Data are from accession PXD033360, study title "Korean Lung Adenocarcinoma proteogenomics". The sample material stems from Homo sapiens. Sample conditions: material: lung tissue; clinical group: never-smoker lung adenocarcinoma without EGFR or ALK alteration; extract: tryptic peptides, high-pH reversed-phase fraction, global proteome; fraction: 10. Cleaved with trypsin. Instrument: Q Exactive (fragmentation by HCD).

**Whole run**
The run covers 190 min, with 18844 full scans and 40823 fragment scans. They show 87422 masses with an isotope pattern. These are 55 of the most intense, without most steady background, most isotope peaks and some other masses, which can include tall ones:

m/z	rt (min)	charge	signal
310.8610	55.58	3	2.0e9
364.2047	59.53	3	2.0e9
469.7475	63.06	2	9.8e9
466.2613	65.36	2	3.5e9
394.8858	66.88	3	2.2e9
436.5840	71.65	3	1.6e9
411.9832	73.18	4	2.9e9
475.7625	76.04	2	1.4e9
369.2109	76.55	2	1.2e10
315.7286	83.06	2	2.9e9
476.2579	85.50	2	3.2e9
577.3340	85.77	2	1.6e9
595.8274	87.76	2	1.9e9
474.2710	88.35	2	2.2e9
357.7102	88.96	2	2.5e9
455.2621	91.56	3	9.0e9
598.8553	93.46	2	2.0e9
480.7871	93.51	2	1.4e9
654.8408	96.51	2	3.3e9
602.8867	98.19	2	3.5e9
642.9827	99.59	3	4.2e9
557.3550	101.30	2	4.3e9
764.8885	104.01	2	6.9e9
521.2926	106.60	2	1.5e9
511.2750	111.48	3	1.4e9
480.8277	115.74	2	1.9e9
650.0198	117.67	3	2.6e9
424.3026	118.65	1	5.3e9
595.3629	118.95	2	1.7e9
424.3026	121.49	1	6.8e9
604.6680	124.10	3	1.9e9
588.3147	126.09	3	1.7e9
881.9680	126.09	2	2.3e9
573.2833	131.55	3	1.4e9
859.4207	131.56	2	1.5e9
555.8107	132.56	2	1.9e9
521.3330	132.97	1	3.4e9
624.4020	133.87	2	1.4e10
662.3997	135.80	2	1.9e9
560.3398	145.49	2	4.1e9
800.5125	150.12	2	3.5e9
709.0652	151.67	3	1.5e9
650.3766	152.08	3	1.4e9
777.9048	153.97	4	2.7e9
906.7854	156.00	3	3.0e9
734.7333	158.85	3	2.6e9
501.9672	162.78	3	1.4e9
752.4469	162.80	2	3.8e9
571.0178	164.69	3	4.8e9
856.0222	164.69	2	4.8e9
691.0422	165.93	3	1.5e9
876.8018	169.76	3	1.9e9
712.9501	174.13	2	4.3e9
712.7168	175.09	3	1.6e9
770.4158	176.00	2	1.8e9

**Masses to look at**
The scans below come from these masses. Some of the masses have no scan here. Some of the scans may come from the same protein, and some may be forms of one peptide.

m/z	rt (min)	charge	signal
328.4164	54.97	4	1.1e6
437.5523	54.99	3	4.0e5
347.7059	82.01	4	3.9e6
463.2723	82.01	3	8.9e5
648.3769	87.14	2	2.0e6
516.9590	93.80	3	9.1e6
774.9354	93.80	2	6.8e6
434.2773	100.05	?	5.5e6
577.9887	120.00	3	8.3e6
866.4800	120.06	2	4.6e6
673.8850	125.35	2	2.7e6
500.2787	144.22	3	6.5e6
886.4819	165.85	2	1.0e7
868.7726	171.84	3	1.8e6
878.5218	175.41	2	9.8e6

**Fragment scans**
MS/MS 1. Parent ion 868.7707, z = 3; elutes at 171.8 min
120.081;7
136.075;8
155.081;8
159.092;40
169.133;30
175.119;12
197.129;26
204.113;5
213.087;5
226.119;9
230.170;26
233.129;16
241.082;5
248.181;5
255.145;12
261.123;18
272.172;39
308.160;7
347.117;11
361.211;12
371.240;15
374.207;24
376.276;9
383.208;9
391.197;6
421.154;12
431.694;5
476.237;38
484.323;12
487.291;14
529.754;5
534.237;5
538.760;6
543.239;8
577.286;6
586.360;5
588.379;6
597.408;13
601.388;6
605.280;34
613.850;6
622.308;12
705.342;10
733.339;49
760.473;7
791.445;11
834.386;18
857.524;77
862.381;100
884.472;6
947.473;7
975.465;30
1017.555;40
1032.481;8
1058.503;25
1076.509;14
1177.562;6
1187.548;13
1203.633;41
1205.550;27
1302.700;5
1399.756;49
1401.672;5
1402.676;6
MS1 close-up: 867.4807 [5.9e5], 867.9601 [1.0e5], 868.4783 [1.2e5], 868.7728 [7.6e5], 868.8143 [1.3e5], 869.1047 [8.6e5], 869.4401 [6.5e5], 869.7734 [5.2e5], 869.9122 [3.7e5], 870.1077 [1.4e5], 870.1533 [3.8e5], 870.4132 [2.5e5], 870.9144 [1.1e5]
Ranking:
1. [TMT6plex]-MDEQELTEPVWC[Carbamidomethyl]PYLLVPR | almost certain, 99%
Explained peaks: 175.119 y1+ +R, 272.172 y2+ +P, 371.240 y3+ +V, 484.323 y4+ +L, 597.408 y5+ +L, 760.473 y6+ +Y, 857.524 y7+ +P, 1017.555 y8+ +C[Carbamidomethyl], 1203.633 y9+ +W, 1302.700 y10+ +V, 1399.756 y11+ +P, 361.211 b1+ +[TMT6plex]-M, 476.237 b2+ +D, 605.280 b3+ +E, 733.339 b4+ +Q, 862.381 b5+ +E, 975.465 b6+ +L, 1076.509 b7+ +T, 1205.550 b8+ +E, 1401.672 b10+ +PV, 255.145 y2-NH3+, 1058.503 b7-H2O+, 1187.548 b8-H2O+, 577.286 a3+, 705.342 a4+, 834.386 a5+, 947.473 a6+, 1177.562 a8+, 169.133 int(PV-CO), 197.129 int(PV), 233.129 int(PY-CO), 261.123 int(PY), 347.117 int(WC[Carbamidomethyl]), 374.207 int(PYL), 383.208 int(PVW), 421.154 int(C[Carbamidomethyl]PY), 487.291 int(PYLL), 534.237 int(C[Carbamidomethyl]PYL), 543.239 int(PVWC[Carbamidomethyl]), 586.360 int(PYLLV), 136.075 Imm-Y, 159.092 Imm-W, 230.170 intact tag, 1402.676 b10+ isotope

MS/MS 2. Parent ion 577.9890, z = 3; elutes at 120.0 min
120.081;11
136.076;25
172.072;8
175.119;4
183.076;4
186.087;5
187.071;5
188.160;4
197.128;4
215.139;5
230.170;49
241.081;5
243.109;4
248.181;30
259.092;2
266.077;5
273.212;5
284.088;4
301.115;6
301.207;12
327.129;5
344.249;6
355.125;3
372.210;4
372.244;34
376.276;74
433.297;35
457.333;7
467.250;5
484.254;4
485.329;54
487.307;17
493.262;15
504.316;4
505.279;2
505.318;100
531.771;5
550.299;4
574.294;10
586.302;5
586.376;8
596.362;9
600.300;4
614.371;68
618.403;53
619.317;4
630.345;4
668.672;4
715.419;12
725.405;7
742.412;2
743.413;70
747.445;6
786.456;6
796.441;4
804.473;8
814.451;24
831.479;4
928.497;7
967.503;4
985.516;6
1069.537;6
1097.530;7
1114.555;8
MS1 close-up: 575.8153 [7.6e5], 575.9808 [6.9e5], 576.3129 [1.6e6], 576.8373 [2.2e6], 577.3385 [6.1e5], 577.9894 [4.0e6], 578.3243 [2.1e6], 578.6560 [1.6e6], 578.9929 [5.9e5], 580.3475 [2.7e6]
Ranking:
1. [TMT6plex]-AALEEANGEIEK[TMT6plex] | almost certain, 99%
Explained peaks: 376.276 y1+ +K[TMT6plex], 505.318 y2+ +E, 618.403 y3+ +I, 747.445 y4+ +E, 804.473 y5+ +G, 301.207 b1+ +[TMT6plex]-A, 372.244 b2+ +A, 485.329 b3+ +L, 614.371 b4+ +E, 743.413 b5+ +E, 814.451 b6+ +A, 928.497 b7+ +N, 985.516 b8+ +G, 1114.555 b9+ +E, 487.307 y2-H2O+, 786.456 y5-H2O+, 596.362 b4-H2O+, 725.405 b5-H2O+, 796.441 b6-H2O+, 967.503 b8-H2O+, 1097.530 b9-NH3+, 273.212 a1+, 344.249 a2+, 457.333 a3+, 586.376 a4+, 715.419 a5+, 172.072 int(NG), 186.087 int(AN), 187.071 int(GE), 241.081 int(EE-H2O), 243.109 int(ANG), 259.092 int(EE), 301.115 int(NGE), 230.170 intact tag

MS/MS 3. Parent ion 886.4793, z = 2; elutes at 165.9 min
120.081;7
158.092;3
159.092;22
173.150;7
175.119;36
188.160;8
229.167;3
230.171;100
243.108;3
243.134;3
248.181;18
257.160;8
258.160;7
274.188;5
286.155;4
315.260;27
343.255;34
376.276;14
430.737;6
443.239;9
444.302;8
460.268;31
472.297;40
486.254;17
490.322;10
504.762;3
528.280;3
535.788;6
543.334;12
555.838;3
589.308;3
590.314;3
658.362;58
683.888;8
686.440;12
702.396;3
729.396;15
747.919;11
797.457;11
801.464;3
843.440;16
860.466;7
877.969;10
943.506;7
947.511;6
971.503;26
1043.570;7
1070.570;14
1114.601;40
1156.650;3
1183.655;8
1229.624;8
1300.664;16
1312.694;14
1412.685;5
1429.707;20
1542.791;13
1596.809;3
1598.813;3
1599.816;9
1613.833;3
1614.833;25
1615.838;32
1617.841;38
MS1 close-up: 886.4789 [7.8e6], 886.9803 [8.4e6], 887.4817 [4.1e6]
Ranking:
1. [TMT6plex]-LEADANQVLEWVR | almost certain, 99%
Explained peaks: 175.119 y1+ +R, 274.188 y2+ +V, 460.268 y3+ +W, 589.308 y4+ +E, 702.396 y5+ +L, 801.464 y6+ +V, 1043.570 y8+ +NQ, 1114.601 y9+ +A, 1229.624 y10+ +D, 1300.664 y11+ +A, 1429.707 y12+ +E, 343.255 b1+ +[TMT6plex]-L, 472.297 b2+ +E, 543.334 b3+ +A, 658.362 b4+ +D, 729.396 b5+ +A, 843.440 b6+ +N, 971.503 b7+ +Q, 1070.570 b8+ +V, 1183.655 b9+ +L, 1312.694 b10+ +E, 158.092 y1-NH3+, 257.160 y2-NH3+, 443.239 y3-NH3+, 1412.685 y12-NH3+, 315.260 a1+, 444.302 a2+, 943.506 a7+, 877.969 parent-NH3++, 243.108 int(NQ), 243.134 int(LE), 258.160 int(WV-CO), 286.155 int(WV), 528.280 int(VLEW), 159.092 Imm-W, 230.171 intact tag

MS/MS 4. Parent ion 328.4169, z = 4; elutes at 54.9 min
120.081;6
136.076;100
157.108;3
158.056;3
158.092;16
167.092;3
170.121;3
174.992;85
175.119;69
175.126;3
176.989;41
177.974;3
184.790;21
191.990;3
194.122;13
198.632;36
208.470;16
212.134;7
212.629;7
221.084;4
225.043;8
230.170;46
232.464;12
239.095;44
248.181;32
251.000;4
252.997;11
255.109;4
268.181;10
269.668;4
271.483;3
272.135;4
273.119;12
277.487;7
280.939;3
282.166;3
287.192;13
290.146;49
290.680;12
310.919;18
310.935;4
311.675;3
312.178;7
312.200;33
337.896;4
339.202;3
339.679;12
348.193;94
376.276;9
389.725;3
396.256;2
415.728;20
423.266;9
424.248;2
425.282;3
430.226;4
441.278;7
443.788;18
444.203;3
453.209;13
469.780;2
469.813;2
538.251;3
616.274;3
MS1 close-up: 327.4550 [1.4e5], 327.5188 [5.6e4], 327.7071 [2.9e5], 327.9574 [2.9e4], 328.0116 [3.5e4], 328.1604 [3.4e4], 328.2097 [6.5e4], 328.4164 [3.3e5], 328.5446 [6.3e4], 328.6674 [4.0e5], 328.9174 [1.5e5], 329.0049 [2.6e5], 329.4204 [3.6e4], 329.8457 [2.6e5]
Ranking:
1. [TMT6plex]-GHRDYYDR | almost certain, 99%
Explained peaks: 175.119 y1+ +R, 290.146 y2+ +D, 453.209 y3+ +Y, 616.274 y4+ +Y, 444.203 y6++ +RD, 287.192 b1+ +[TMT6plex]-G, 424.248 b2+ +H, 212.629 b2++, 290.680 b3++ +R, 194.122 b3+++, 348.193 b4++ +D, 232.464 b4+++, 157.108 y1-H2O+, 158.092 y1-NH3+, 272.135 y2-H2O+, 273.119 y2-NH3+, 282.166 b3-NH3++, 339.679 b4-NH3++, 396.256 a2+, 136.076 Imm-Y, 230.170 intact tag

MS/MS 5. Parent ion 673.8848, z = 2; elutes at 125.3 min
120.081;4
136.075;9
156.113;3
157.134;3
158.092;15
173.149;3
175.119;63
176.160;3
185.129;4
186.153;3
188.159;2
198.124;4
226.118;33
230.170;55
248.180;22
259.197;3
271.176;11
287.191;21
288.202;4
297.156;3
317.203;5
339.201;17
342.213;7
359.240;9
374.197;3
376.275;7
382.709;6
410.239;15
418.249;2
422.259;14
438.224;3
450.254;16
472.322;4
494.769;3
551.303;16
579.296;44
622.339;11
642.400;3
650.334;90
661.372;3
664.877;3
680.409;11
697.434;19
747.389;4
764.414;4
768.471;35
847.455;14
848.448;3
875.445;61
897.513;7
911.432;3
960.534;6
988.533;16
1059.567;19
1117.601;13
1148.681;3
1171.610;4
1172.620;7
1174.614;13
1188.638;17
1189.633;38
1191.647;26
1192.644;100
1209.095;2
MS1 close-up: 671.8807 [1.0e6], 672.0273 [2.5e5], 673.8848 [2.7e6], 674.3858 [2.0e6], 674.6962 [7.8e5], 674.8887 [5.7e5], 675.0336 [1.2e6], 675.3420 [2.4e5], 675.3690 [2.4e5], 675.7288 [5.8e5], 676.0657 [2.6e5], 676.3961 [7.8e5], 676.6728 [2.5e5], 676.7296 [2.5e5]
Ranking:
1. [TMT6plex]-GYEAPQIALR | almost certain, 99%
Explained peaks: 175.119 y1+ +R, 288.202 y2+ +L, 359.240 y3+ +A, 472.322 y4+ +I, 697.434 y6+ +PQ, 768.471 y7+ +A, 897.513 y8+ +E, 287.191 b1+ +[TMT6plex]-G, 450.254 b2+ +Y, 579.296 b3+ +E, 650.334 b4+ +A, 747.389 b5+ +P, 875.445 b6+ +Q, 988.533 b7+ +I, 1059.567 b8+ +A, 158.092 y1-NH3+, 271.176 y2-NH3+, 342.213 y3-NH3+, 680.409 y6-NH3+, 259.197 a1+, 422.259 a2+, 551.303 a3+, 622.339 a4+, 847.455 a6+, 960.534 a7+, 664.877 parent-H2O++, 157.134 int(IA-CO), 185.129 int(IA), 198.124 int(PQ-CO), 226.118 int(PQ), 297.156 int(APQ), 339.201 int(PQI), 410.239 int(APQI), 136.075 Imm-Y, 230.170 intact tag

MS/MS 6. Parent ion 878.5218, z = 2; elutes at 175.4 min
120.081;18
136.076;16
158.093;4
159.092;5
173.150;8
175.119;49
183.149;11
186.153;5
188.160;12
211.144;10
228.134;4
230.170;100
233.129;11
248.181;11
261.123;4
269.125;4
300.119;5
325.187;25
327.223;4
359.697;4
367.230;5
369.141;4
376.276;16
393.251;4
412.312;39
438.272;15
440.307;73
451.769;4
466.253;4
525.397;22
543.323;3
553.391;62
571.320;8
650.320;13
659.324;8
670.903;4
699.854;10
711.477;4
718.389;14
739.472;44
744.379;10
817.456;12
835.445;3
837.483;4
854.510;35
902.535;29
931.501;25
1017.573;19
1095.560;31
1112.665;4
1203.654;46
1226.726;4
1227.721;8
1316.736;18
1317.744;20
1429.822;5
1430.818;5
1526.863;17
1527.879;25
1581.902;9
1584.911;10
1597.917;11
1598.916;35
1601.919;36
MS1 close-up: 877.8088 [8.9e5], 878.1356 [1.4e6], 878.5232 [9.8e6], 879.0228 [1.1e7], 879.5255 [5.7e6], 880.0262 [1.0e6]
Ranking:
1. [TMT6plex]-PLIWYPLNLLER | almost certain, 99%
Explained peaks: 175.119 y1+ +R, 854.510 y7+, 1017.573 y8+ +Y, 1203.654 y9+ +W, 1316.736 y10+ +I, 1429.822 y11+ +L, 327.223 b1+ +[TMT6plex]-P, 440.307 b2+ +L, 553.391 b3+ +I, 739.472 b4+ +W, 902.535 b5+ +Y, 1112.665 b7+ +PL, 158.093 y1-NH3+, 837.483 y7-NH3+, 412.312 a2+, 525.397 a3+, 711.477 a4+, 183.149 int(PL-CO), 211.144 int(PL), 228.134 int(LN), 233.129 int(YP-CO), 261.123 int(YP), 325.187 int(PLN), 438.272 int(PLNL), 136.076 Imm-Y, 159.092 Imm-W, 230.170 intact tag, 1317.744 y10+ isotope, 1430.818 y11+ isotope

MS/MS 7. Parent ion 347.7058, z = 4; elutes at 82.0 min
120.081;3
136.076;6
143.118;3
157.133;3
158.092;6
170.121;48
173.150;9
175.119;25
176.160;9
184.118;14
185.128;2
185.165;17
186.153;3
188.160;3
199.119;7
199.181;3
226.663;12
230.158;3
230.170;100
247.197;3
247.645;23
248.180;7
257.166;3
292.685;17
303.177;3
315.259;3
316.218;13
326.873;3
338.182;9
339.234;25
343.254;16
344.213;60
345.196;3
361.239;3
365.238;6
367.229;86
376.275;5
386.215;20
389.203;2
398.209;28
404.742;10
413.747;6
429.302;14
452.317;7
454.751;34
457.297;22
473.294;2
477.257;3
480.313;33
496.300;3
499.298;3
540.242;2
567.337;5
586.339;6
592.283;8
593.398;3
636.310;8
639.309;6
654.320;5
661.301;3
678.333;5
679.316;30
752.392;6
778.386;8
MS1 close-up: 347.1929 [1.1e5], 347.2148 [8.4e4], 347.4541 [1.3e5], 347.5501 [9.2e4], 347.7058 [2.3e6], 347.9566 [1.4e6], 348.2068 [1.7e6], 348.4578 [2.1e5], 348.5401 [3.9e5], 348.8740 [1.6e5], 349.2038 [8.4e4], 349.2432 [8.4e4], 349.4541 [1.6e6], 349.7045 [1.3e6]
Ranking:
1. [TMT6plex]-HILVSDRYR | almost certain, 99%
Explained peaks: 175.119 y1+ +R, 338.182 y2+ +Y, 247.645 y3++ +R, 398.209 y6++ +VSD, 454.751 y7++ +L, 367.229 b1+ +[TMT6plex]-H, 184.118 b1++, 480.313 b2+ +I, 593.398 b3+ +L, 158.092 y1-NH3+, 477.257 y3-NH3+, 592.283 y4-NH3+, 678.333 y5-H2O+, 679.316 y5-NH3+, 778.386 y6-NH3+, 389.203 y6-H2O++, 339.234 a1+, 452.317 a2+, 136.076 Imm-Y, 230.170 intact tag

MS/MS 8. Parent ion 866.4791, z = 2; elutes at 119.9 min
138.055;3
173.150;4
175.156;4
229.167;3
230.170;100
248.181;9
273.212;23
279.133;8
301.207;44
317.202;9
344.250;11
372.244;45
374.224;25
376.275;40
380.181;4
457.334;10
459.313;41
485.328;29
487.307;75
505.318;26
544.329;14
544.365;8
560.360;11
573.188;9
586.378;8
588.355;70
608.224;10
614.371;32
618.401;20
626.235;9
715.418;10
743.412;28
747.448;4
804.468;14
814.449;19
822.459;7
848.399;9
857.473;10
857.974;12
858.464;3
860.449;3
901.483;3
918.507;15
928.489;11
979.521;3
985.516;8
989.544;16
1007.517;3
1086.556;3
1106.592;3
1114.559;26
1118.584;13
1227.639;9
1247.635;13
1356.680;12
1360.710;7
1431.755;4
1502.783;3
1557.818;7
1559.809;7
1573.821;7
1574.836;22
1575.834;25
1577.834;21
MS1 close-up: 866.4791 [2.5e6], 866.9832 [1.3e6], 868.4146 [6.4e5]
The same neutral mass as scan 2, at another charge and at about the same time. The peaks in common include scan 2's b7+, b8+, b9+, y1+, y2+, y3+, y4+ and y5+.
Ranking:
1. [TMT6plex]-AALEEANGEIEK[TMT6plex] | almost certain, 99%
Explained peaks: 376.275 y1+ +K[TMT6plex], 505.318 y2+ +E, 618.401 y3+ +I, 747.448 y4+ +E, 804.468 y5+ +G, 918.507 y6+ +N, 989.544 y7+ +A, 1118.584 y8+ +E, 1247.635 y9+ +E, 1360.710 y10+ +L, 1431.755 y11+ +A, 301.207 b1+ +[TMT6plex]-A, 372.244 b2+ +A, 485.328 b3+ +L, 614.371 b4+ +E, 743.412 b5+ +E, 814.449 b6+ +A, 928.489 b7+ +N, 985.516 b8+ +G, 1114.559 b9+ +E, 1227.639 b10+ +I, 1356.680 b11+ +E, 487.307 y2-H2O+, 901.483 y6-NH3+, 273.212 a1+, 344.250 a2+, 457.334 a3+, 586.378 a4+, 715.418 a5+, 1086.556 a9+, 857.473 parent-H2O++, 857.974 parent-NH3++, 230.170 intact tag

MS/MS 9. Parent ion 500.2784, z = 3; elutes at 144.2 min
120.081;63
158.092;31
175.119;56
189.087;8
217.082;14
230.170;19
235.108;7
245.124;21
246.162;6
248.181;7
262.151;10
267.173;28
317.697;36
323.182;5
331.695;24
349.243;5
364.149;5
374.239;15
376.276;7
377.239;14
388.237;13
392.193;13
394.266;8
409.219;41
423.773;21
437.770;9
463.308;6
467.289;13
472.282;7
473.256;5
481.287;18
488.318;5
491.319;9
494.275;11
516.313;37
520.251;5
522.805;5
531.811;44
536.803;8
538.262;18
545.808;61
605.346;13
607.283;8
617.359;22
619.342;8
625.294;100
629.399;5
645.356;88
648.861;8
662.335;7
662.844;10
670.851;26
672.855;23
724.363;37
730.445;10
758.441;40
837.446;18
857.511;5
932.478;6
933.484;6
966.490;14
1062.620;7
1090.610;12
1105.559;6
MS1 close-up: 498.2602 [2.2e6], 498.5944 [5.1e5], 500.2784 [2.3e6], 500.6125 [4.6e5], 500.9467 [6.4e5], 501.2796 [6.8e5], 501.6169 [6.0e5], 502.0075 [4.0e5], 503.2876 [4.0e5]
Ranking:
1. [TMT6plex]-FRELVSEFSR | almost certain, 99%
Explained peaks: 175.119 y1+ +R, 262.151 y2+ +S, 409.219 y3+ +F, 538.262 y4+ +E, 625.294 y5+ +S, 724.363 y6+ +V, 837.446 y7+ +L, 966.490 y8+ +E, 377.239 b1+ +[TMT6plex]-F, 267.173 b2++ +R, 331.695 b3++ +E, 388.237 b4++ +L, 437.770 b5++ +V, 481.287 b6++ +S, 1090.610 b7+ +E, 545.808 b7++, 619.342 b8++ +F, 158.092 y1-NH3+, 245.124 y2-NH3+, 392.193 y3-NH3+, 520.251 y4-H2O+, 607.283 y5-H2O+, 1105.559 y9-NH3+, 516.313 b2-NH3+, 645.356 b3-NH3+, 323.182 b3-NH3++, 758.441 b4-NH3+, 857.511 b5-NH3+, 472.282 b6-H2O++, 536.803 b7-H2O++, 349.243 a1+, 1062.620 a7+, 494.275 parent-H2O+++, 189.087 int(SE-CO), 217.082 int(SE), 235.108 int(FS), 364.149 int(SEF), 120.081 Imm-F, 230.170 intact tag

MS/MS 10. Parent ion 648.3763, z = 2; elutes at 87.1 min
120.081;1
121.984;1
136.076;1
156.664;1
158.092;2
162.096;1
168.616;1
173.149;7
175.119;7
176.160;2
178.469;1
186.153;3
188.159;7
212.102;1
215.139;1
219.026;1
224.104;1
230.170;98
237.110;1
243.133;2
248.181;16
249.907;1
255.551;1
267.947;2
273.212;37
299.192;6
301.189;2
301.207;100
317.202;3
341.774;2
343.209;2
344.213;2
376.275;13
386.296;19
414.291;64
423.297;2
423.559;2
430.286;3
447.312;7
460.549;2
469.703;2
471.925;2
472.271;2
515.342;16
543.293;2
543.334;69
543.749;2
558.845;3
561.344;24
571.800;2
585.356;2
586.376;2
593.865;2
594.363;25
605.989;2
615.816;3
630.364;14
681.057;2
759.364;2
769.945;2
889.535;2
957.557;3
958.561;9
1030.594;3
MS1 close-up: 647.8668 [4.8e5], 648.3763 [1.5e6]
Ranking: no reliable match

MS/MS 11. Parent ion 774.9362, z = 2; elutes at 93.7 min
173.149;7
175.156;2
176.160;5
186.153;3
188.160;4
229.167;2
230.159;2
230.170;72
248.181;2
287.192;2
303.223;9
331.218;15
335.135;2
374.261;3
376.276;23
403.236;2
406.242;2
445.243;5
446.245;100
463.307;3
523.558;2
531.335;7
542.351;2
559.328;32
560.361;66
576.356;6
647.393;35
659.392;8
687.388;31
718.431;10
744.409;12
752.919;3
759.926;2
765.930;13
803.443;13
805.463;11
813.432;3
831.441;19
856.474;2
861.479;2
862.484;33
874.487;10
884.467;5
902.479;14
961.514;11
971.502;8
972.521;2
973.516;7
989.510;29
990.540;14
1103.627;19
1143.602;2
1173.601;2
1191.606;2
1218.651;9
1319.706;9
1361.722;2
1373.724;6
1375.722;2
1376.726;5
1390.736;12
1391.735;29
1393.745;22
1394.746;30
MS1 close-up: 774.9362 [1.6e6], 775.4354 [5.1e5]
Ranking:
1. [TMT6plex]-TDLQGSASPSK[TMT6plex] | almost certain, 99%
Explained peaks: 376.276 y1+ +K[TMT6plex], 463.307 y2+ +S, 560.361 y3+ +P, 647.393 y4+ +S, 718.431 y5+ +A, 805.463 y6+ +S, 403.236 y6++, 862.484 y7+ +G, 990.540 y8+ +Q, 1103.627 y9+ +L, 1218.651 y10+ +D, 331.218 b1+ +[TMT6plex]-T, 446.245 b2+ +D, 559.328 b3+ +L, 687.388 b4+ +Q, 744.409 b5+ +G, 831.441 b6+ +S, 902.479 b7+ +A, 989.510 b8+ +S, 1173.601 b10+ +PS, 542.351 y3-H2O+, 973.516 y8-NH3+, 813.432 b6-H2O+, 884.467 b7-H2O+, 971.502 b8-H2O+, 303.223 a1+, 531.335 a3+, 659.392 a4+, 803.443 a6+, 874.487 a7+, 961.514 a8+, 765.930 parent-H2O++, 230.170 intact tag

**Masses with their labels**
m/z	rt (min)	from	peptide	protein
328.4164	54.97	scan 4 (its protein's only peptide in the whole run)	[TMT6plex]-GHRDYYDR	CHD2 (rests on one peptide)
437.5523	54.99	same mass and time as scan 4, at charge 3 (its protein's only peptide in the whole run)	[TMT6plex]-GHRDYYDR	CHD2 (rests on one peptide)
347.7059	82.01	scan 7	[TMT6plex]-HILVSDRYR	CHST14
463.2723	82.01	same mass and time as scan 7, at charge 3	[TMT6plex]-HILVSDRYR	CHST14
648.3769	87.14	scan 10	unlabelled	-
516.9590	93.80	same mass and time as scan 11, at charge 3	[TMT6plex]-TDLQGSASPSK[TMT6plex]	PACS1
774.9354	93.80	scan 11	[TMT6plex]-TDLQGSASPSK[TMT6plex]	PACS1
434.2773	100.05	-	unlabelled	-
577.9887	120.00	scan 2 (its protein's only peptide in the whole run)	[TMT6plex]-AALEEANGEIEK[TMT6plex]	MLKL (rests on one peptide)
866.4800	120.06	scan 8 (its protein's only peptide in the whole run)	[TMT6plex]-AALEEANGEIEK[TMT6plex]	MLKL (rests on one peptide)
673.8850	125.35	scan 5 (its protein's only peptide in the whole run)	[TMT6plex]-GYEAPQIALR	CAB39L (rests on one peptide)
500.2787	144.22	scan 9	[TMT6plex]-FRELVSEFSR	ERBB2
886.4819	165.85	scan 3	[TMT6plex]-LEADANQVLEWVR	CHST14
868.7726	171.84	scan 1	[TMT6plex]-MDEQELTEPVWC[Carbamidomethyl]PYLLVPR	WDR11
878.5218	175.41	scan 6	[TMT6plex]-PLIWYPLNLLER	EIF2B3

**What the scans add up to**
- Scans 3 and 7: 2 peptides of Carbohydrate sulfotransferase 14 (CHST14, Q8NCH0). These scans cover residues 140-148 and 302-314 of its 376 residues.